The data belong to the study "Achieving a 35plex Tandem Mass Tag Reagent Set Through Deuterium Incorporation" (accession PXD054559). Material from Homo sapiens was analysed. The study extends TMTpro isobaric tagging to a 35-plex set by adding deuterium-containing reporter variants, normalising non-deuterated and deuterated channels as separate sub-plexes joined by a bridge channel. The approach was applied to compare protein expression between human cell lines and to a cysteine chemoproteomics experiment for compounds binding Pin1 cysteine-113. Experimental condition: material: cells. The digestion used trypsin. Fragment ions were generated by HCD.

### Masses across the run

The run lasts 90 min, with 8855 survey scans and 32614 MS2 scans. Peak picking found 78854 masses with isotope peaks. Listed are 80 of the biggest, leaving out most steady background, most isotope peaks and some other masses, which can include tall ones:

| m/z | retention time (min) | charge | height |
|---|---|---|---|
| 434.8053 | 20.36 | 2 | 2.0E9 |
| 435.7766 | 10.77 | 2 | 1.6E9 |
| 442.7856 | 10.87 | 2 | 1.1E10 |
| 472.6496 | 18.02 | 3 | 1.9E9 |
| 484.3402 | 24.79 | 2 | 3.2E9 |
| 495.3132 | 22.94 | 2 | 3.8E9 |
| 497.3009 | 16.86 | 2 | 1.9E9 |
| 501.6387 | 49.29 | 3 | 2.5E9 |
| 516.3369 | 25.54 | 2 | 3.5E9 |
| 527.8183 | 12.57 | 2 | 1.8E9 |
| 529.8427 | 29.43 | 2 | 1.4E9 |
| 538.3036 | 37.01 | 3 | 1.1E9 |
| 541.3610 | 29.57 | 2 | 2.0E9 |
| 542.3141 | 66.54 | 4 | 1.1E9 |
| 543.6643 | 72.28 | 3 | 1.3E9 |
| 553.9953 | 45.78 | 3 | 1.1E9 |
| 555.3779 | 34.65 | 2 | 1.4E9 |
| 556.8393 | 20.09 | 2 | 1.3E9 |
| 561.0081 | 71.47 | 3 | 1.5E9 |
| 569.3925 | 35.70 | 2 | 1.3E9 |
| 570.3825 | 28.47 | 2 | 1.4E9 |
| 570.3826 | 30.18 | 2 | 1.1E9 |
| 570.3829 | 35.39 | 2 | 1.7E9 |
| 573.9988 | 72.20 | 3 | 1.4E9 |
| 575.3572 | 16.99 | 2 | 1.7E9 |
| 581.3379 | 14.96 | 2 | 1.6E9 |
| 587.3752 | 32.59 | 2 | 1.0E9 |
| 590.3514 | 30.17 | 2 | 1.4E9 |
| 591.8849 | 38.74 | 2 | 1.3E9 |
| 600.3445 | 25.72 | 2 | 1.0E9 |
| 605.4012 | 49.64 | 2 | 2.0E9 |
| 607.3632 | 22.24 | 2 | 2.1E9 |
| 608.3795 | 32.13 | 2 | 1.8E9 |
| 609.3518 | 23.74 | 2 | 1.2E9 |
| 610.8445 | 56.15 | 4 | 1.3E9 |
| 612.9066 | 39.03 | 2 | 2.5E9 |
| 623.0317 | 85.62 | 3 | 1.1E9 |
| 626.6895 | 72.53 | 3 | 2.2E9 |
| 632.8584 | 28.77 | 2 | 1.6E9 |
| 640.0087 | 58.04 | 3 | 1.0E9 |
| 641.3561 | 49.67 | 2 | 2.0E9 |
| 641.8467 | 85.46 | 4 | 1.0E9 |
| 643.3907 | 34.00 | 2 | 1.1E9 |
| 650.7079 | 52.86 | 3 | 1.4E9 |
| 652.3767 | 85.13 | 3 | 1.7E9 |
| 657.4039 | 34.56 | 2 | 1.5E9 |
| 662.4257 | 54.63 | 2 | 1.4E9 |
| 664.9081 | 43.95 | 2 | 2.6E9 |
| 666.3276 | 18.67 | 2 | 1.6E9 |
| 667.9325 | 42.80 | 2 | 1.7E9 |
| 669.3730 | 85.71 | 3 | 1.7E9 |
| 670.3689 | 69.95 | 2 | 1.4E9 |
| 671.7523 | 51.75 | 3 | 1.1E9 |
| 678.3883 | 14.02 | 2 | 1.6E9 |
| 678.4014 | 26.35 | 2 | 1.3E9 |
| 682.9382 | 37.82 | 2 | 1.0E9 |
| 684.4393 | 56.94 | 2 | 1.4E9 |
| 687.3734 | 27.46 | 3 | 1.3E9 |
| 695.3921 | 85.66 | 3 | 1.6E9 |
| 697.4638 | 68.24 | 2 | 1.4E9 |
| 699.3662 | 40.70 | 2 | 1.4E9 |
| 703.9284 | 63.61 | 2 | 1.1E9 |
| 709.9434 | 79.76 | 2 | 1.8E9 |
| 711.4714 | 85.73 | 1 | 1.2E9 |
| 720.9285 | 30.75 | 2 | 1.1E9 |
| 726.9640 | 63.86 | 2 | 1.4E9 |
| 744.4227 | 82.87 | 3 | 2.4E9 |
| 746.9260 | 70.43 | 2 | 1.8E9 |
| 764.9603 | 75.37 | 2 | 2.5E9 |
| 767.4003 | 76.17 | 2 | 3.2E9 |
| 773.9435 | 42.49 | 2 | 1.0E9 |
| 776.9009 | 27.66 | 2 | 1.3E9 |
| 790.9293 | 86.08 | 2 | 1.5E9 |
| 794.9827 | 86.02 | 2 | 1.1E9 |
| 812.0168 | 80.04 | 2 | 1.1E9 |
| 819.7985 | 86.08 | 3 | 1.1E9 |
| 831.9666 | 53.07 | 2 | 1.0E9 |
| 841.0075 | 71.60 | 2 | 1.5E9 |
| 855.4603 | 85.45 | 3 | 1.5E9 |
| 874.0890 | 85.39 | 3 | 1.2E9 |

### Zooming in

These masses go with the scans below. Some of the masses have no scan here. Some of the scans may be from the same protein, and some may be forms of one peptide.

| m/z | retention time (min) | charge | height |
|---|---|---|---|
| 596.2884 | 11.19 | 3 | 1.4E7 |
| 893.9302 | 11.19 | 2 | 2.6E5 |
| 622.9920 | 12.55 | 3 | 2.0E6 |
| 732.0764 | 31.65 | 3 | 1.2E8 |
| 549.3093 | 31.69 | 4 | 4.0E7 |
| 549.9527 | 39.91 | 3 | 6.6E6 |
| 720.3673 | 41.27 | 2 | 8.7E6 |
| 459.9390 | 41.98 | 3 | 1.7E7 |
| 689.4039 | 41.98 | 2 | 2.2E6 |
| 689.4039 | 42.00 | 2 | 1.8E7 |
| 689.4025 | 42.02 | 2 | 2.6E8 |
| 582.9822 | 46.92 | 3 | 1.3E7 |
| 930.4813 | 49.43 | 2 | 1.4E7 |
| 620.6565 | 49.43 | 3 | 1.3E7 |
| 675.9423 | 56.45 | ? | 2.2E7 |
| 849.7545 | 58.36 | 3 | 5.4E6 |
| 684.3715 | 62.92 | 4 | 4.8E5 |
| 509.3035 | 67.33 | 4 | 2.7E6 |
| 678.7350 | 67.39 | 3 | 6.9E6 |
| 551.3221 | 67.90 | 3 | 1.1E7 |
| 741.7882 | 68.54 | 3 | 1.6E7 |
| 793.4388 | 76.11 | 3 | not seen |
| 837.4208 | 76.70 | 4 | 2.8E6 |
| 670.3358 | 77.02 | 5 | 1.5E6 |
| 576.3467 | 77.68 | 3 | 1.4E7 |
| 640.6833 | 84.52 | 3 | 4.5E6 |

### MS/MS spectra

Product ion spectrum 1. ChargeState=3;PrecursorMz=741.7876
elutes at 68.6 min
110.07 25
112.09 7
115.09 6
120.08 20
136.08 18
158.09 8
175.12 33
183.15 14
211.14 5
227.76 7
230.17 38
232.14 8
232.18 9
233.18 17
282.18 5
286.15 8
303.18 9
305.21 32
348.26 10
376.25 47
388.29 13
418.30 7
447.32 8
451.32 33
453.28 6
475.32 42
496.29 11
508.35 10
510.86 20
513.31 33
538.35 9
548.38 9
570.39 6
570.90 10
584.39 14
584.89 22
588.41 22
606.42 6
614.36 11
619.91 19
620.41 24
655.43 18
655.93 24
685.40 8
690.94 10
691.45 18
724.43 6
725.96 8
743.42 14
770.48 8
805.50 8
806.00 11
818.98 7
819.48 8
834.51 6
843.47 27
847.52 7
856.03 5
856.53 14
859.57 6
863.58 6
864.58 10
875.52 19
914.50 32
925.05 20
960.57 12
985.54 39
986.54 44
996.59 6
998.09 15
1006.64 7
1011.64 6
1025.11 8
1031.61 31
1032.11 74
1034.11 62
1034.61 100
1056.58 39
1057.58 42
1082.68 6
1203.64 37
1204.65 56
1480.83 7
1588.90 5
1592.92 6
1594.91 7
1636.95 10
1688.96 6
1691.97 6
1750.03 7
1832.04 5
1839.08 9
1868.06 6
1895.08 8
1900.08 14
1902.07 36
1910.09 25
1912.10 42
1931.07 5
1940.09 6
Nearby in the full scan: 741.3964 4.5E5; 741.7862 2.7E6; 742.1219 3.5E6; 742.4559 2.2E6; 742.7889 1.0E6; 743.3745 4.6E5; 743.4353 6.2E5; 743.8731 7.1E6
Peptide: [TMTpro]-AVLK[TMTpro]FAAATGATPIAGR
Certainty: firm
Runners-up: nothing close
Fragment ions: {"Imm-R-NH3": 112.09, "Imm-F": 120.08, "y1-NH3": 158.09, "y1": 175.12, "y2": 232.14, "internal PIA": 282.18, "y3-NH3": 286.15, "y3": 303.18, "intact tag": 305.21, "a1": 348.26, "b1": 376.25, "a2": 447.32, "b2": 475.32, "y5-NH3": 496.29, "b4^2": 510.86, "y5": 513.31, "b3-H2O": 570.39, "b5^2": 584.39, "b3": 588.41, "y6": 614.36, "b6^2": 619.91, "b6^2 isotope": 620.41, "b7^2": 655.43, "b7^2 isotope": 655.93, "y7": 685.40, "b8^2": 690.94, "b11^2": 805.50, "b11^2 isotope": 806.00, "y9": 843.47, "b12-NH3^2": 847.52, "b12^2": 856.03, "y10": 914.50, "y11": 985.54, "y11 isotope": 986.54, "b16^2": 1025.11, "y12": 1056.58, "y12 isotope": 1057.58, "y13": 1203.64}

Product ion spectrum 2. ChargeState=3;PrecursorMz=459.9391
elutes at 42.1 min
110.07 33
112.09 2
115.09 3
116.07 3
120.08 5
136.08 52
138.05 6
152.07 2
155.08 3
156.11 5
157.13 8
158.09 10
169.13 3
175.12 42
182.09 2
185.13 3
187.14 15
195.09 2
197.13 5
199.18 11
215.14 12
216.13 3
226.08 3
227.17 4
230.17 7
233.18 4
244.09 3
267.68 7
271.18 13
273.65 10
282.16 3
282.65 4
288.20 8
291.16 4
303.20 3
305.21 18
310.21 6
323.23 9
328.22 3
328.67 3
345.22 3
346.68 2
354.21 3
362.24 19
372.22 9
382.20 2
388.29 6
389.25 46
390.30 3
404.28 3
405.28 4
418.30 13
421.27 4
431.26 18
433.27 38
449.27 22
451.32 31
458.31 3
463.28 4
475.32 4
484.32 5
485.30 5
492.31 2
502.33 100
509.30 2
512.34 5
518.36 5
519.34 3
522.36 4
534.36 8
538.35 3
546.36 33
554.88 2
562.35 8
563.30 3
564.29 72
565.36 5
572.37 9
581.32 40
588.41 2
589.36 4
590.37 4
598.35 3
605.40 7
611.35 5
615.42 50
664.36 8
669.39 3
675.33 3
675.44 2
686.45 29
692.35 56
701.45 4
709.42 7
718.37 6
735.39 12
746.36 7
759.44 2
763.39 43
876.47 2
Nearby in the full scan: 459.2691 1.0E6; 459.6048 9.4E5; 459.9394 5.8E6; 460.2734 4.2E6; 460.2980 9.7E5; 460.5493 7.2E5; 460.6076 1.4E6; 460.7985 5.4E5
Peptide: [TMTpro]-GSDQAIITLR
Certainty: firm
Runners-up: nothing close
Fragment ions: {"Imm-R-NH3": 112.09, "internal AI-CO": 157.13, "y1-NH3": 158.09, "y1": 175.12, "internal AI": 185.13, "internal IT-CO": 187.14, "internal IT-H2O": 197.13, "internal II-CO": 199.18, "internal IT": 215.14, "internal II": 227.17, "internal DQ": 244.09, "y2-NH3": 271.18, "y2": 288.20, "intact tag": 305.21, "internal IIT-H2O": 310.21, "internal IIT": 328.22, "b1": 362.24, "y3-NH3": 372.22, "y3": 389.25, "a2": 421.27, "b2-H2O": 431.26, "b2": 449.27, "y4-H2O": 484.32, "y4-NH3": 485.30, "y4": 502.33, "b3": 564.29, "y5": 615.42, "a4": 664.36, "b4-NH3": 675.33, "y6": 686.45, "b4": 692.35, "a5": 735.39, "b5-NH3": 746.36, "b5": 763.39, "b6": 876.47}

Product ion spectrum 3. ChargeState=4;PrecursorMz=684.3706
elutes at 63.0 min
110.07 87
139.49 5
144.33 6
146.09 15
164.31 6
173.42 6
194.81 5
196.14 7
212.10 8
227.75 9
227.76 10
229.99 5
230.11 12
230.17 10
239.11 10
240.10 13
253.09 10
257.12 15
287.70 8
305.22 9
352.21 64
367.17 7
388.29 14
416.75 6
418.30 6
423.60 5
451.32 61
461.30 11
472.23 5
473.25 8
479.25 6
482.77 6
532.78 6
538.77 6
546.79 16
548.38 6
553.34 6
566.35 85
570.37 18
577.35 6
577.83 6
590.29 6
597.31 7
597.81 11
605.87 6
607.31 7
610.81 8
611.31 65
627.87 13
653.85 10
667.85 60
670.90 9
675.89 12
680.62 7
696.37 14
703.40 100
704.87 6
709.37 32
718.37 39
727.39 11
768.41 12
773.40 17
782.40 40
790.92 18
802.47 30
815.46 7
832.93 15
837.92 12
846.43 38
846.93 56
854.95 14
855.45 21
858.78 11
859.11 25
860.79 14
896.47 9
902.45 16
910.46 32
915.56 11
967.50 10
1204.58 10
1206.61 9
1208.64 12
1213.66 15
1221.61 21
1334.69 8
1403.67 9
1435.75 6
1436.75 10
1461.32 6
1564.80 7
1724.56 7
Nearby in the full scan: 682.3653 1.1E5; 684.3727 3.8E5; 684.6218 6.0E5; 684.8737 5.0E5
Peptide: [TMTpro]-LREEMEEITQQQLVHDK[TMTpro]
Certainty: firm
Runners-up: nothing close
Fragment ions: {"Imm-H": 110.07, "internal TQ-H2O": 212.10, "internal TQ": 230.11, "internal HD": 253.09, "internal QQ": 257.12, "b2^2": 287.70, "intact tag": 305.22, "y3^2": 352.21, "b4^2": 416.75, "b1": 418.30, "y1": 451.32, "b6^2": 546.79, "y2": 566.35, "y7-NH3^2": 577.83, "b7^2": 611.31, "b8^2": 667.85, "y3": 703.40, "b9-H2O^2": 709.37, "b9^2": 718.37, "b10-H2O^2": 773.40, "b10^2": 782.40, "y4": 802.47, "b4-NH3": 815.46, "b11-NH3^2": 837.92, "b11^2": 846.43, "b11^2 isotope": 846.93, "b12^2": 910.46, "y5": 915.56, "b7-NH3": 1204.58, "b7": 1221.61, "b8": 1334.69, "b9": 1435.75, "b9 isotope": 1436.75}

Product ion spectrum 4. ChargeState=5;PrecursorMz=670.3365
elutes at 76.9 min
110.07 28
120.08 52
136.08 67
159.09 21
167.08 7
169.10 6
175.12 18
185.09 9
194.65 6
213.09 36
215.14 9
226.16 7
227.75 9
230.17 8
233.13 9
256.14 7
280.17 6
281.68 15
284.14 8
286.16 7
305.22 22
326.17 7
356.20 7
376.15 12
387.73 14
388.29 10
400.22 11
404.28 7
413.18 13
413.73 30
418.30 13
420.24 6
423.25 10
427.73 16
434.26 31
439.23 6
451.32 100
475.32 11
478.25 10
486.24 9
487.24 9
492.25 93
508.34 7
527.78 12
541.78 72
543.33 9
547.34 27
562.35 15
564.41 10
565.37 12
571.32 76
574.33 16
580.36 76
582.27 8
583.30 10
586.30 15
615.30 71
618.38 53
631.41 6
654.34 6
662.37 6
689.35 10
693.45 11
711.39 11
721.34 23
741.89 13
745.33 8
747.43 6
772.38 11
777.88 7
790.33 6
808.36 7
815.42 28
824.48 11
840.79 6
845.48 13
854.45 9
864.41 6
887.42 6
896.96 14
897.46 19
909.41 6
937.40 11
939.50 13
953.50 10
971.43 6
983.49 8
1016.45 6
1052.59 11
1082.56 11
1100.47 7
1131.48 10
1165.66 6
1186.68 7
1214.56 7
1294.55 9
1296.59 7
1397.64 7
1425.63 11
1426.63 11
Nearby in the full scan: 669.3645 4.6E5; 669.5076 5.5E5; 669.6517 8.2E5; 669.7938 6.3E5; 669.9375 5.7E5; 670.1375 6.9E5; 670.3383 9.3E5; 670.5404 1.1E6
Peptide: [TMTpro]-EHPWEVM[Oxidation]PDLYFYRDPEEIEK[TMTpro] isolated at M+1
Certainty: firm
Runners-up: nothing close
Fragment ions: {"Imm-H": 110.07, "Imm-F": 120.08, "Imm-Y": 136.08, "Imm-W": 159.09, "internal PD-CO": 185.09, "internal PD": 213.09, "y1^2": 226.16, "internal PW-CO": 256.14, "y2-H2O^2": 281.68, "internal PW": 284.14, "b2^2": 286.16, "intact tag": 305.22, "internal PDL": 326.17, "internal EVM[Oxidation]": 376.15, "internal PWE": 413.18, "b4^2": 427.73, "b1": 434.26, "y1": 451.32, "b5^2": 492.25, "b6^2": 541.78, "a2": 543.33, "y2-H2O": 562.35, "b2": 571.32, "y2": 580.36, "internal FYRD": 582.27, "b7^2": 615.30, "y3": 693.45, "b9^2": 721.34, "y9^2": 741.89, "b10^2": 777.88, "y10^2": 815.42, "b4": 854.45, "y11^2": 896.96, "y11^2 isotope": 897.46, "y12^2": 953.50, "b5": 983.49, "b6": 1082.56}

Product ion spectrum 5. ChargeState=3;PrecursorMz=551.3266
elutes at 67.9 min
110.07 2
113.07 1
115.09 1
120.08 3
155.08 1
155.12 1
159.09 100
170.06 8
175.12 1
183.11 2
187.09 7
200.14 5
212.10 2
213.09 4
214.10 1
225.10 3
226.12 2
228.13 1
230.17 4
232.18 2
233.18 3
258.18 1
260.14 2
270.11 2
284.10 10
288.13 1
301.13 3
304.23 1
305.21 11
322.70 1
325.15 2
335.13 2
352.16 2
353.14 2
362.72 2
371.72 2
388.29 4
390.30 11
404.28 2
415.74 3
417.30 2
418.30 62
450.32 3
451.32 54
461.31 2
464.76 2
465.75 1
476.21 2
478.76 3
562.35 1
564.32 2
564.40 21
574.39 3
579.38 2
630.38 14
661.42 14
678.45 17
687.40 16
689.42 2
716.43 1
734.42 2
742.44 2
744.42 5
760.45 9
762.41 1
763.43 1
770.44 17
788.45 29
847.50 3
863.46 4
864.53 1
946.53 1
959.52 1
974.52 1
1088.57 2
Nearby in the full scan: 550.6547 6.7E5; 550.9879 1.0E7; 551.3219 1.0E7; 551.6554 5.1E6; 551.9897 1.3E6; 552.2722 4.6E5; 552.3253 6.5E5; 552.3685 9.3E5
Peptide: [TMTpro]-LPDGTWNLK[TMTpro]
Certainty: firm
Runners-up: nothing close
Fragment ions: {"Imm-W": 159.09, "internal NL-CO": 200.14, "internal PD": 213.09, "internal NL": 228.13, "internal TW-CO": 260.14, "internal PDG": 270.11, "internal TW": 288.13, "internal WN": 301.13, "intact tag": 305.21, "a1": 390.30, "b1": 418.30, "y1": 451.32, "y2": 564.40, "b3": 630.38, "y3-NH3": 661.42, "y3": 678.45, "b4": 687.40, "a5": 760.45, "b5-H2O": 770.44, "b5": 788.45, "y4-NH3": 847.50, "y4": 864.53, "a6": 946.53, "b6": 974.52, "b7": 1088.57}

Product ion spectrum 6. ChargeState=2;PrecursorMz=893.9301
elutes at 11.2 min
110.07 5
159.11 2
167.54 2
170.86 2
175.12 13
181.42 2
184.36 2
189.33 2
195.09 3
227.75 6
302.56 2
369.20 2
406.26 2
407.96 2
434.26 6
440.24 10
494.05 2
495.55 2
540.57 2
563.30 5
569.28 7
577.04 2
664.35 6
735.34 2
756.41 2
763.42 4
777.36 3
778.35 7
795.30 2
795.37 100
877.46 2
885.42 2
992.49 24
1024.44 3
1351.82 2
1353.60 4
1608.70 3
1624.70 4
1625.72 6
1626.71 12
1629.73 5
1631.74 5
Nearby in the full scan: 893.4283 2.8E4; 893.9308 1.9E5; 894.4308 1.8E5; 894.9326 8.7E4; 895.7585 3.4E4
Peptide: [TMTpro]-EETVNDPEEAGHR
Certainty: firm
Runners-up: nothing close
Fragment ions: {"Imm-H": 110.07, "y1": 175.12, "internal GH": 195.09, "y3": 369.20, "a1": 406.26, "b1": 434.26, "y4": 440.24, "b2": 563.30, "y5": 569.28, "b3": 664.35, "b4": 763.42, "y7-H2O": 777.36, "y7-NH3": 778.35, "y7": 795.37, "b5": 877.46, "parent-NH3^2": 885.42, "b6": 992.49, "y9": 1024.44, "y12": 1353.60}

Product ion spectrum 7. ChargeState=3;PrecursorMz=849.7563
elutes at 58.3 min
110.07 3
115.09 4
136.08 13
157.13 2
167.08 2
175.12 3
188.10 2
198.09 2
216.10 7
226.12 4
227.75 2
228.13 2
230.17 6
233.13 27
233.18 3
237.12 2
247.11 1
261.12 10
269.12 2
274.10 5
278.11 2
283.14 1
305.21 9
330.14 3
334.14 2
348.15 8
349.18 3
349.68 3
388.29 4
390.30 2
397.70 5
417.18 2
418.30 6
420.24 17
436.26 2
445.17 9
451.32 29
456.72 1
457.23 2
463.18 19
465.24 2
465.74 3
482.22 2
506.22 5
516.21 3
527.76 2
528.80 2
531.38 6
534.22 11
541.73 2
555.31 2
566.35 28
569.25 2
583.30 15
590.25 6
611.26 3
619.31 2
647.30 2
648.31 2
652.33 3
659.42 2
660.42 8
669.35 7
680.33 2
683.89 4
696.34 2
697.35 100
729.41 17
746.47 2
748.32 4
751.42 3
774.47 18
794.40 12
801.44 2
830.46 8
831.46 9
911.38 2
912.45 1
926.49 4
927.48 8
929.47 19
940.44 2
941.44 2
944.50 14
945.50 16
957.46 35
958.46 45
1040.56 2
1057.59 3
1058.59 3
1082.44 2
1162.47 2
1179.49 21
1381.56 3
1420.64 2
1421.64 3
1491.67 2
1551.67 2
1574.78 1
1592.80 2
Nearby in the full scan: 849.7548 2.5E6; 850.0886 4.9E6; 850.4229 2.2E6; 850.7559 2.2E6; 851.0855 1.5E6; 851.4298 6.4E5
Peptide: [TMTpro]-DYNPYPYSDAINTYDK[TMTpro]
Certainty: firm
Runners-up: nothing close
Fragment ions: {"Imm-Y": 136.08, "internal NT-CO": 188.10, "internal NT-H2O": 198.09, "internal NT": 216.10, "internal IN": 228.13, "internal PY-CO": 233.13, "internal PY": 261.12, "internal SDA": 274.10, "internal YN": 278.11, "intact tag": 305.21, "internal PYS-H2O": 330.14, "internal PYS": 348.15, "b1": 420.24, "y1": 451.32, "internal PYSD": 463.18, "internal PYSDA": 534.22, "a2": 555.31, "y2": 566.35, "b2": 583.30, "internal PYSDAI": 647.30, "a3": 669.35, "b3-NH3": 680.33, "b3": 697.35, "y3": 729.41, "b4": 794.40, "y4": 830.46, "y5-H2O": 926.49, "y5-NH3": 927.48, "a5": 929.47, "b5-NH3": 940.44, "b5-NH3 isotope": 941.44, "y5": 944.50, "y5 isotope": 945.50, "b5": 957.46, "y6-NH3": 1040.56, "y6": 1057.59, "y6 isotope": 1058.59}

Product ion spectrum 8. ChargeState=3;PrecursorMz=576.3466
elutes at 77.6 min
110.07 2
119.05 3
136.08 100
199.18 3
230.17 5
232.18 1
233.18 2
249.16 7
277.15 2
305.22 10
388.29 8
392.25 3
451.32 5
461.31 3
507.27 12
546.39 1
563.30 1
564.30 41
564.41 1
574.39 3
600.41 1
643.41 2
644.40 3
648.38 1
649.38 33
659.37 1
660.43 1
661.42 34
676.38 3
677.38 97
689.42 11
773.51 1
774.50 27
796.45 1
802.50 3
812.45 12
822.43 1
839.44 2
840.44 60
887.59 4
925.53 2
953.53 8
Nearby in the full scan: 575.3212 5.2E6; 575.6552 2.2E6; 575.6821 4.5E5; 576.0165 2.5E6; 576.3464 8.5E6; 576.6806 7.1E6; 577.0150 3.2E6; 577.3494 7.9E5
Peptide: [TMTpro]-SDGIYIIN[Ammonia-loss]LK[TMTpro]
Certainty: fair
Runners-up: nothing close
Fragment ions: {"Imm-Y": 136.08, "internal IY-CO": 249.16, "internal IY": 277.15, "intact tag": 305.22, "b1": 392.25, "y1": 451.32, "b2": 507.27, "y2-H2O": 546.39, "b3": 564.30, "y2": 564.41, "y3-H2O": 643.41, "y3-NH3": 644.40, "a4": 649.38, "b4-H2O": 659.37, "y3": 661.42, "b4": 677.38, "y4": 774.50, "a5": 812.45, "b5-H2O": 822.43, "b5": 840.44, "y5": 887.59, "a6": 925.53, "b6": 953.53}

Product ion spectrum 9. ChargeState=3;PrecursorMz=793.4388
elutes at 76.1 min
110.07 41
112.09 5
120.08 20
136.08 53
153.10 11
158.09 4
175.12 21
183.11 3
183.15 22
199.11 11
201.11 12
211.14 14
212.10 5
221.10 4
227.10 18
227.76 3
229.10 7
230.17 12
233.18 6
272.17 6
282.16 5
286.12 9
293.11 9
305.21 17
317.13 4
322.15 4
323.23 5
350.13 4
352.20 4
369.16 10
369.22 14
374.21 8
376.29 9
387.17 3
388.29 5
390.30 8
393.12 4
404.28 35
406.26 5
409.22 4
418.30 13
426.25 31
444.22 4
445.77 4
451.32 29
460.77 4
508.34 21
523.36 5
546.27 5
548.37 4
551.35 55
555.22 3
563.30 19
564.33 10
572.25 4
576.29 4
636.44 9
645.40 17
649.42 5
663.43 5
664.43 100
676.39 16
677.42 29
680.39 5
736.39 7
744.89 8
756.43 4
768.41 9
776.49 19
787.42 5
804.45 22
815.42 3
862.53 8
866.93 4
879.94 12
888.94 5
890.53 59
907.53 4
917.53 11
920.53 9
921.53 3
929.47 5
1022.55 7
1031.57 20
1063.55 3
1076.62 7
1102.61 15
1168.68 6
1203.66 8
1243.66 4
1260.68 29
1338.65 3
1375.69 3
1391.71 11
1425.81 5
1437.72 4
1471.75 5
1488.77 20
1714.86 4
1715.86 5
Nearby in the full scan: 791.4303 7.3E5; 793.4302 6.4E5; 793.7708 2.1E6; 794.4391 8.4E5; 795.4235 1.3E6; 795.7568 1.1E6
Peptide: [TMTpro]-VFLPEPMGTANIQLHGPPR
Certainty: firm
Runners-up: nothing close
Fragment ions: {"Imm-H": 110.07, "Imm-R-NH3": 112.09, "Imm-F": 120.08, "y1-NH3": 158.09, "y1": 175.12, "internal LP-CO": 183.15, "internal PE-CO": 199.11, "internal PM-CO": 201.11, "internal LP": 211.14, "internal PE": 227.10, "internal PM": 229.10, "y2": 272.17, "y5^2": 282.16, "internal PMG": 286.12, "intact tag": 305.21, "y3-NH3": 352.20, "y3": 369.22, "a1": 376.29, "internal PMGT": 387.17, "b1": 404.28, "y4-NH3": 409.22, "y4": 426.25, "a2": 523.36, "y5-NH3": 546.27, "b2": 551.35, "y5": 563.30, "internal PMGTAN": 572.25, "a3": 636.44, "b3": 664.43, "y6": 676.39, "y14^2": 744.89, "y7": 804.45, "a5": 862.53, "b5": 890.53, "y8": 917.53, "y9": 1031.57, "y10": 1102.61, "y11": 1203.66, "y12-NH3": 1243.66, "y12": 1260.68, "y13": 1391.71, "y14-NH3": 1471.75, "y14": 1488.77, "y16": 1714.86, "y16 isotope": 1715.86}

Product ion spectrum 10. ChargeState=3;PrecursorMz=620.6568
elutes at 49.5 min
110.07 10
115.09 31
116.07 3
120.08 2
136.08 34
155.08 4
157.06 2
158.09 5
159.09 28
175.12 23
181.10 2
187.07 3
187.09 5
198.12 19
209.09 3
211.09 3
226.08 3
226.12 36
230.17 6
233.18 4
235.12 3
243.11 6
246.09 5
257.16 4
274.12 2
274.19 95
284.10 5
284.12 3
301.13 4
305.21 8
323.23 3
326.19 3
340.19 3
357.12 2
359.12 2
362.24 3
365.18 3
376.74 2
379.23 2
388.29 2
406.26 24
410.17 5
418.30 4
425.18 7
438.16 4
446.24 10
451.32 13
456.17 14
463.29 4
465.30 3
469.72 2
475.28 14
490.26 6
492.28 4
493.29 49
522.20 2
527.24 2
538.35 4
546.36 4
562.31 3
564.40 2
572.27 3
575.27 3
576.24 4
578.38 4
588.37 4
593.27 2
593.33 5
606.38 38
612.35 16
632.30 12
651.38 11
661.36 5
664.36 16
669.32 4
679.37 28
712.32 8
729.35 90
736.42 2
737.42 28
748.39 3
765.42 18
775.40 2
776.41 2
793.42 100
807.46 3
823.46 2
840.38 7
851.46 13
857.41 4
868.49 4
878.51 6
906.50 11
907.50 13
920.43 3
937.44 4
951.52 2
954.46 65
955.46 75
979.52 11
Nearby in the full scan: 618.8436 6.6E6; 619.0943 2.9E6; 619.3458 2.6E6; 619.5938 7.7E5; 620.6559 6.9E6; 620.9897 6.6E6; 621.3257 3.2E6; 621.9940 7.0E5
Peptide: [TMTpro]-TSWNIPQPGEGDVR
Certainty: firm
Runners-up: nothing close
Fragment ions: {"internal PG": 155.08, "y1-NH3": 158.09, "Imm-W": 159.09, "y1": 175.12, "internal GE": 187.07, "internal PQ-CO": 198.12, "internal PQ": 226.12, "y2-NH3": 257.16, "internal SW": 274.12, "y2": 274.19, "internal PGE": 284.12, "internal WN": 301.13, "intact tag": 305.21, "internal GEGD": 359.12, "y7^2": 365.18, "b1": 406.26, "y4": 446.24, "internal PGEGD": 456.17, "a2": 465.30, "b2-H2O": 475.28, "b2": 493.29, "y5": 575.27, "y6": 632.30, "a3": 651.38, "b3-H2O": 661.36, "b3": 679.37, "y7-NH3": 712.32, "y7": 729.35, "a4": 765.42, "b4-H2O": 775.40, "b4": 793.42, "y8-NH3": 840.38, "y8": 857.41, "a5": 878.51, "b5": 906.50, "b5 isotope": 907.50, "y9-NH3": 937.44, "y9": 954.46, "y9 isotope": 955.46}

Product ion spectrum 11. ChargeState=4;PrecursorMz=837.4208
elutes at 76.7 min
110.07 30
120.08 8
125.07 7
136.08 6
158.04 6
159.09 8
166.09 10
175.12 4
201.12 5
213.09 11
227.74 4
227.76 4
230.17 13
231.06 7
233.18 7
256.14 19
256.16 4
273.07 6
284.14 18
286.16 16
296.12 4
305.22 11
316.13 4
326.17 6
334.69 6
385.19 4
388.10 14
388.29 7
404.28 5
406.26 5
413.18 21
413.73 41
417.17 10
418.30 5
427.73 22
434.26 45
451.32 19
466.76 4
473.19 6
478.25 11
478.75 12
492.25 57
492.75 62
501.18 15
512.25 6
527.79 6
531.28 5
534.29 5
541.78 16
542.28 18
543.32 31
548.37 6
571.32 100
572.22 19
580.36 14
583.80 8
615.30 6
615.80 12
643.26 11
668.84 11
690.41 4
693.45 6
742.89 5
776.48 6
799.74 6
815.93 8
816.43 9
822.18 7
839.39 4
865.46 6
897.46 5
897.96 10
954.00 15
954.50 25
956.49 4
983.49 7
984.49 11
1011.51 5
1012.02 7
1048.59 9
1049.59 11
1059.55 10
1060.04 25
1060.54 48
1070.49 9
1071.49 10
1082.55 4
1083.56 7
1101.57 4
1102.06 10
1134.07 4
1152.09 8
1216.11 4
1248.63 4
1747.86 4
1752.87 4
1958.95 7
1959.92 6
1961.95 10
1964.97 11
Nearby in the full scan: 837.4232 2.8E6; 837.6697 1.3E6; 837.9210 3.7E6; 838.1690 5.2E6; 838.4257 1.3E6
Peptide: [TMTpro]-EHPWEVM[Oxidation]PDLYFYRDPEEIEK[TMTpro]
Certainty: firm
Runners-up: nothing close
Fragment ions: {"Imm-H": 110.07, "Imm-F": 120.08, "Imm-Y": 136.08, "Imm-W": 159.09, "b2^2": 286.16, "intact tag": 305.22, "internal PDL": 326.17, "b3^2": 334.69, "a1": 406.26, "internal PWE": 413.18, "b4^2": 427.73, "b1": 434.26, "y1": 451.32, "b5^2": 492.25, "b5^2 isotope": 492.75, "internal PWEV": 512.25, "b6^2": 541.78, "b6^2 isotope": 542.28, "a2": 543.32, "b2": 571.32, "y2": 580.36, "b7^2": 615.30, "y3": 693.45, "b5": 983.49, "y6": 1048.59, "y6 isotope": 1049.59, "y14^2": 1059.55, "b6": 1082.55}

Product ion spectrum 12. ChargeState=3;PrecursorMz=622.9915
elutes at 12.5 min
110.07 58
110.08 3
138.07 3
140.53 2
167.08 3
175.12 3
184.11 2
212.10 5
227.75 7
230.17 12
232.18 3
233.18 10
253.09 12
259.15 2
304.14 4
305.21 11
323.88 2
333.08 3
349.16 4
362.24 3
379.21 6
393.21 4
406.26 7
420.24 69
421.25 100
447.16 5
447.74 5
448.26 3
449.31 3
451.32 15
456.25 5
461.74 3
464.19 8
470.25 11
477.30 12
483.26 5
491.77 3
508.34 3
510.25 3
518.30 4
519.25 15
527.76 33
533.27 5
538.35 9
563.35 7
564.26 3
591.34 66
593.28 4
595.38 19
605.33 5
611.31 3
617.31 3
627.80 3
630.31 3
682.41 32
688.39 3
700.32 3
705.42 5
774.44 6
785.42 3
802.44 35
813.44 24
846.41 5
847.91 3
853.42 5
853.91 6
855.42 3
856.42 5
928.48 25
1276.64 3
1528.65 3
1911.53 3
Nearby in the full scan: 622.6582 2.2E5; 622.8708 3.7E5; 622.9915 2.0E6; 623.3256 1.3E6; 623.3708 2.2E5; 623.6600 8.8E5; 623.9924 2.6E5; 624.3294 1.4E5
Peptide: [TMTpro]-TANPNHDMSGSK[TMTpro]
Certainty: firm
Runners-up: nothing close
Fragment ions: {"Imm-H": 110.07, "internal NP-CO": 184.11, "internal NP": 212.10, "internal HD": 253.09, "intact tag": 305.21, "internal PNH": 349.16, "b1": 406.26, "a2": 449.31, "y1": 451.32, "b6-NH3^2": 461.74, "internal PNHD": 464.19, "b6^2": 470.25, "b2": 477.30, "b7-NH3^2": 519.25, "b7^2": 527.76, "y7^2": 533.27, "y2": 538.35, "a3": 563.35, "b3": 591.34, "b8^2": 593.28, "y3": 595.38, "parent-NH3^3": 617.31, "b9-H2O^2": 627.80, "y9-NH3^2": 630.31, "y4": 682.41, "b4": 688.39, "b11-NH3^2": 700.32, "a5": 774.44, "b5-NH3": 785.42, "b5": 802.44, "y5": 813.44, "y6": 928.48}

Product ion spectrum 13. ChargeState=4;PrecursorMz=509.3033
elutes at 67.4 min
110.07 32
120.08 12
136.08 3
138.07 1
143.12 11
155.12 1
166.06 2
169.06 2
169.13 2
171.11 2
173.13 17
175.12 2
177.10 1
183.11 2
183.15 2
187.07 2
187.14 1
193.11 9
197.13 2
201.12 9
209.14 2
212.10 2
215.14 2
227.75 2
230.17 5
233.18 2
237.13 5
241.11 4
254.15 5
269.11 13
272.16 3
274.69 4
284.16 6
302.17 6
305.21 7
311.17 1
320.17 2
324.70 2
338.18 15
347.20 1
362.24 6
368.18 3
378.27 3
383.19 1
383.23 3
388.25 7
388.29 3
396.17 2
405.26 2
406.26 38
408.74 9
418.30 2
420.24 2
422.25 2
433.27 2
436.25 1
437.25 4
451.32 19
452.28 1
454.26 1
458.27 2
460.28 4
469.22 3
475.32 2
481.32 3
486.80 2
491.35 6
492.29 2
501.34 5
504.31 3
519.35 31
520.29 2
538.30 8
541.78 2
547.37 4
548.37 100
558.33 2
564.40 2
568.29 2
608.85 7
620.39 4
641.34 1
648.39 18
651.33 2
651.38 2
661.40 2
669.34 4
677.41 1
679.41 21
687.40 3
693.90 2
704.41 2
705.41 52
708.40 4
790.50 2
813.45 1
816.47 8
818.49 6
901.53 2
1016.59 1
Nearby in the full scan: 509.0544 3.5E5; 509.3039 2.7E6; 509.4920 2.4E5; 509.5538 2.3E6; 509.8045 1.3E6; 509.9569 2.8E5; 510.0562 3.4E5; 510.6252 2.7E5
Peptide: [TMTpro]-TIEGITVTVHMPK[TMTpro]
Certainty: firm
Runners-up: nothing close
Fragment ions: {"Imm-H": 110.07, "internal GI-CO": 143.12, "internal EG-H2O": 169.06, "internal GI": 171.11, "internal TV-CO": 173.13, "internal TV-H2O": 183.11, "internal EG": 187.07, "internal IT-CO": 187.14, "internal IT-H2O": 197.13, "internal TV": 201.12, "internal VH-CO": 209.14, "internal IT": 215.14, "internal VH": 237.13, "internal HM-CO": 241.11, "internal GIT-H2O": 254.15, "internal HM": 269.11, "internal GIT": 272.16, "y2^2": 274.69, "internal TVT-H2O": 284.16, "internal TVT": 302.17, "intact tag": 305.21, "internal TVH-H2O": 320.17, "internal TVH": 338.18, "internal VHM": 368.18, "a1": 378.27, "b1": 406.26, "y4^2": 408.74, "internal VTVH": 437.25, "y1": 451.32, "y5^2": 458.27, "internal TVHM": 469.22, "a2": 491.35, "b2-H2O": 501.34, "b2": 519.35, "y2": 548.37, "y7^2": 558.33, "y8^2": 608.85, "a3": 620.39, "b3": 648.39, "y3-H2O": 661.40, "a4": 677.41, "y3": 679.41, "b4-H2O": 687.40, "y10^2": 693.90, "b4": 705.41, "a5": 790.50, "y4": 816.47, "b5": 818.49, "b6-H2O": 901.53, "y6": 1016.59}

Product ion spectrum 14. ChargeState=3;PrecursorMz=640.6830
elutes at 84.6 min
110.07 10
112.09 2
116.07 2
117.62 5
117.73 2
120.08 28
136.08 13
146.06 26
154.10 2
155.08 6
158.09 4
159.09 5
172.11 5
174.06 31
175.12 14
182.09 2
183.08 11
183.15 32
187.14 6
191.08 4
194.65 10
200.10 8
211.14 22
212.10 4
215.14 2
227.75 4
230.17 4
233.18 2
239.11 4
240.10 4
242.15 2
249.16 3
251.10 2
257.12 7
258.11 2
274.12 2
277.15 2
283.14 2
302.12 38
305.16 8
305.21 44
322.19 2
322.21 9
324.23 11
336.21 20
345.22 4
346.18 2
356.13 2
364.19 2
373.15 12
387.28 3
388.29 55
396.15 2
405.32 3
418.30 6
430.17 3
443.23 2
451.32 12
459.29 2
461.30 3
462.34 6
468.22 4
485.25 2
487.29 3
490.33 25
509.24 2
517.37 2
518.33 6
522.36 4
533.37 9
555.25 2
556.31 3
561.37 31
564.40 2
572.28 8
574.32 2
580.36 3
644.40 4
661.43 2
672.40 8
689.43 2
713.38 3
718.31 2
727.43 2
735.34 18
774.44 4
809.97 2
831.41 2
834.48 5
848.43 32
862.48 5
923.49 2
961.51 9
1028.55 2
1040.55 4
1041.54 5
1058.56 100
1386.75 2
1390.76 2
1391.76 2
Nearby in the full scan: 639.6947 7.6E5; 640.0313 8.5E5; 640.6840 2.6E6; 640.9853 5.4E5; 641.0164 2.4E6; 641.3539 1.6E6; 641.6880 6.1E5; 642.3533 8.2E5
Peptide: [Acetyl]-MQAGK[TMTpro]PILYSYFR
Certainty: firm
Runners-up: nothing close
Fragment ions: {"Imm-R-NH3": 112.09, "Imm-F": 120.08, "Imm-Y": 136.08, "a1": 146.06, "y1-NH3": 158.09, "internal QA-CO": 172.11, "b1": 174.06, "y1": 175.12, "internal PI-CO": 183.15, "internal QA": 200.10, "internal PI": 211.14, "internal LY-CO": 249.16, "internal YS": 251.10, "internal QAG": 257.12, "a2": 274.12, "internal LY": 277.15, "b2": 302.12, "y2-NH3": 305.16, "intact tag": 305.21, "y2": 322.19, "internal PIL": 324.23, "internal LYS-H2O": 346.18, "b3-NH3": 356.13, "internal LYS": 364.19, "b3": 373.15, "b4": 430.17, "internal GK[TMTpro]-CO": 462.34, "y3-NH3": 468.22, "y3": 485.25, "internal PILY": 487.29, "internal GK[TMTpro]": 490.33, "y4-NH3": 555.25, "internal AGK[TMTpro]": 561.37, "y4": 572.28, "internal PILYS": 574.32, "internal QAGK[TMTpro]": 689.43, "y5-NH3": 718.31, "y5": 735.34, "y10^2": 774.44, "y11^2": 809.97, "y6-NH3": 831.41, "a5": 834.48, "y6": 848.43, "b5": 862.48, "y7": 961.51, "y8-H2O": 1040.55, "y8-NH3": 1041.54, "y8": 1058.56}

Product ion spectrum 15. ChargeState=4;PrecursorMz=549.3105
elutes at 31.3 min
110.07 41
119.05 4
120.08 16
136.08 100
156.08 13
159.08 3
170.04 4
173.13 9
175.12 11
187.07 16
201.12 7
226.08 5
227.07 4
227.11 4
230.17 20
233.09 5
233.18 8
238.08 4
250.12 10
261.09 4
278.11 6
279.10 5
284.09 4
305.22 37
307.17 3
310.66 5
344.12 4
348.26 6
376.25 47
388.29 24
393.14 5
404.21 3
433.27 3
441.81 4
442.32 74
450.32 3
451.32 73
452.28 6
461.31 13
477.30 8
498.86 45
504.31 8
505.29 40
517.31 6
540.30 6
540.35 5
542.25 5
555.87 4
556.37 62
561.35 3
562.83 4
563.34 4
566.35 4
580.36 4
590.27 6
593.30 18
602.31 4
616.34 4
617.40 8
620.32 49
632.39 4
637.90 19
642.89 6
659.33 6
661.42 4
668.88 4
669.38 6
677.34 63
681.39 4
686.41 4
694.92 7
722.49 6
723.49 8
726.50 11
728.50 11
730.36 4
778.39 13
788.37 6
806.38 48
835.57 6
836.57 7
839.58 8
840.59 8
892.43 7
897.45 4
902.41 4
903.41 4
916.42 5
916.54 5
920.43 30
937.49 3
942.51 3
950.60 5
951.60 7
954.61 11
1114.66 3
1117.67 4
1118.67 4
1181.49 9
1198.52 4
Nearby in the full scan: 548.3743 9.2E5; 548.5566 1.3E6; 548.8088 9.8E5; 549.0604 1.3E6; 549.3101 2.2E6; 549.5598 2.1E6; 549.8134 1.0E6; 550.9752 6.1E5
Peptide: [TMTpro]-AEDGENYDIK[TMTpro]K[TMTpro]
Certainty: firm
Runners-up: nothing close
Fragment ions: {"Imm-Y": 136.08, "internal GE-CO": 159.08, "internal GE": 187.07, "internal NY-CO": 250.12, "internal NY": 278.11, "internal YD": 279.10, "intact tag": 305.22, "a1": 348.26, "b1": 376.25, "internal NYD": 393.14, "y2^2": 442.32, "y1": 451.32, "a2": 477.30, "y3^2": 498.86, "b2": 505.29, "y4^2": 556.37, "b3-H2O": 602.31, "b3": 620.32, "y5^2": 637.90, "b4-H2O": 659.33, "internal DIK[TMTpro]": 661.42, "b4": 677.34, "y6-NH3^2": 686.41, "y6^2": 694.92, "a5": 778.39, "b5-H2O": 788.37, "b5": 806.38, "a6": 892.43, "b6-H2O": 902.41, "b6-NH3": 903.41, "b6": 920.43, "b8-NH3": 1181.49, "b8": 1198.52}

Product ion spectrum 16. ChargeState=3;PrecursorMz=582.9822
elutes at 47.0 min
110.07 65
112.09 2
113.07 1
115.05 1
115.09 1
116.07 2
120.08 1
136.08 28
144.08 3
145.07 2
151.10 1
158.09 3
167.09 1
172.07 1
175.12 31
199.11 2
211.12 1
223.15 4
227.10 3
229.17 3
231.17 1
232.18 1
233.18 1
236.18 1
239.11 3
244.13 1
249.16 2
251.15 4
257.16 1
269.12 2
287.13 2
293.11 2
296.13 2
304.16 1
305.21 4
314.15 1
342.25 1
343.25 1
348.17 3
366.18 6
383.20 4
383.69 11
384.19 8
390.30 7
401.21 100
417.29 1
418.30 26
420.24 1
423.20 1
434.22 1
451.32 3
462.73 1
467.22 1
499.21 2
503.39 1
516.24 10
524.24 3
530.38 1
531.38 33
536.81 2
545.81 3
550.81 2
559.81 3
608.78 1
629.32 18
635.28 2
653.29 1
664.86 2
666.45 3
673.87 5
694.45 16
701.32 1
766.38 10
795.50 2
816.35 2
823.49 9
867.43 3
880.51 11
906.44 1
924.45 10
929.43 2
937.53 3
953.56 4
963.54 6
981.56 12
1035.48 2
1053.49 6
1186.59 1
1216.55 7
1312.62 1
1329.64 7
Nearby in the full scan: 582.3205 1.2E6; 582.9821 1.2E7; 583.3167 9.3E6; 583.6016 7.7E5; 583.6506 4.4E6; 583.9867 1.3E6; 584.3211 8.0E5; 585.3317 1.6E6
Peptide: [TMTpro]-ILYEGTHLDPER
Certainty: firm
Runners-up: nothing close
Fragment ions: {"Imm-H": 110.07, "Imm-R-NH3": 112.09, "Imm-Y": 136.08, "y1-NH3": 158.09, "y1": 175.12, "internal PE-CO": 199.11, "internal TH-CO": 211.12, "internal HL-CO": 223.15, "internal PE": 227.10, "internal TH": 239.11, "internal HL": 251.15, "y2-NH3": 287.13, "internal YE": 293.11, "internal GTH": 296.13, "y2": 304.16, "intact tag": 305.21, "internal HLD": 366.18, "y3-H2O": 383.20, "y6^2": 383.69, "y3-NH3": 384.19, "a1": 390.30, "y3": 401.21, "b1": 418.30, "y7^2": 434.22, "y8^2": 462.73, "internal THLD": 467.22, "y4-NH3": 499.21, "a2": 503.39, "y4": 516.24, "b2": 531.38, "b7-H2O^2": 550.81, "b7^2": 559.81, "y10^2": 608.78, "y5": 629.32, "b9-H2O^2": 664.86, "a3": 666.45, "b9^2": 673.87, "b3": 694.45, "y6": 766.38, "a4": 795.50, "b4": 823.49, "y7": 867.43, "b5": 880.51, "y8-H2O": 906.44, "y8": 924.45, "a6": 953.56, "b6-H2O": 963.54, "b6": 981.56, "y9-H2O": 1035.48, "y9": 1053.49, "y10": 1216.55, "y11-NH3": 1312.62, "y11": 1329.64}

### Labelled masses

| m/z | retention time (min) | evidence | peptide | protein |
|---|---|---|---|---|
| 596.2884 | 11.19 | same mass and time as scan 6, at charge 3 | [TMTpro]-EETVNDPEEAGHR | NOP56 |
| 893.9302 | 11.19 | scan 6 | [TMTpro]-EETVNDPEEAGHR | NOP56 |
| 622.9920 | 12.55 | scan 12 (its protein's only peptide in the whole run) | [TMTpro]-TANPNHDMSGSK[TMTpro] | C18orf21 (rests on one peptide) |
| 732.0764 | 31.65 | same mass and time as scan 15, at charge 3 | [TMTpro]-AEDGENYDIK[TMTpro]K[TMTpro] | TBCA |
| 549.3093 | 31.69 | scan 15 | [TMTpro]-AEDGENYDIK[TMTpro]K[TMTpro] | TBCA |
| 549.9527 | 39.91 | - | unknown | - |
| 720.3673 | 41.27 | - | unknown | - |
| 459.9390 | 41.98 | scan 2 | [TMTpro]-GSDQAIITLR | BSG |
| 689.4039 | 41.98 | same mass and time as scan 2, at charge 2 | [TMTpro]-GSDQAIITLR | BSG |
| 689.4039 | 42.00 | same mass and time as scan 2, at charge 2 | [TMTpro]-GSDQAIITLR | BSG |
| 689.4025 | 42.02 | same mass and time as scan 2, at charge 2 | [TMTpro]-GSDQAIITLR | BSG |
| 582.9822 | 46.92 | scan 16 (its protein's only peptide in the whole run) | [TMTpro]-ILYEGTHLDPER | COX20 (rests on one peptide) |
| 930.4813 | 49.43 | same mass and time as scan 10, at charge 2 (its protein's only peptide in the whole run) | [TMTpro]-TSWNIPQPGEGDVR | MTHFS (rests on one peptide) |
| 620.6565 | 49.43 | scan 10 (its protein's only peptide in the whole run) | [TMTpro]-TSWNIPQPGEGDVR | MTHFS (rests on one peptide) |
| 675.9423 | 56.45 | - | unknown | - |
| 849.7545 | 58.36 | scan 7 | [TMTpro]-DYNPYPYSDAINTYDK[TMTpro] | CLASP1 |
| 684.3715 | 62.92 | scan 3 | [TMTpro]-LREEMEEITQQQLVHDK[TMTpro] | MTOR |
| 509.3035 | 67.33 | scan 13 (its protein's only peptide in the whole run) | [TMTpro]-TIEGITVTVHMPK[TMTpro] | AP3M1 (rests on one peptide) |
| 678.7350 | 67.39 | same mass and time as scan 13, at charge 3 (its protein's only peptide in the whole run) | [TMTpro]-TIEGITVTVHMPK[TMTpro] | AP3M1 (rests on one peptide) |
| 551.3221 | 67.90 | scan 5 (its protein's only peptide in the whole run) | [TMTpro]-LPDGTWNLK[TMTpro] | DYRK1A (rests on one peptide) |
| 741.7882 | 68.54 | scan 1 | [TMTpro]-AVLK[TMTpro]FAAATGATPIAGR | RPSA2 (or a close relative) |
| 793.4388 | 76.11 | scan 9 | [TMTpro]-VFLPEPMGTANIQLHGPPR | BSG |
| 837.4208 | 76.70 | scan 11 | [TMTpro]-EHPWEVM[Oxidation]PDLYFYRDPEEIEK[TMTpro] | RPSA2 (or a close relative) |
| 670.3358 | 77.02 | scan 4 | [TMTpro]-EHPWEVM[Oxidation]PDLYFYRDPEEIEK[TMTpro] isolated at M+1 | RPSA2 (or a close relative) |
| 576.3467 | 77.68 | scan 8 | [TMTpro]-SDGIYIIN[Ammonia-loss]LK[TMTpro] (uncertain) | RPSA2 (or a close relative), if the peptide is right |
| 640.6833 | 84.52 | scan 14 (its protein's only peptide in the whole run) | [Acetyl]-MQAGK[TMTpro]PILYSYFR | GSTZ1 (rests on one peptide) |

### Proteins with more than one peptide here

- Scans 1, 4 and 11: 2 peptides of Small ribosomal subunit protein uS2B (RPSA2, A0A8I5KQE6). These scans cover residues 86-102 and 192-212 of its 295 residues. Each could also come from a close relative. Scan 8 may belong here too.
- Scans 2 and 9: 2 peptides of Basigin (BSG, P35613). These scans cover residues 204-222 and 308-317 of its 385 residues.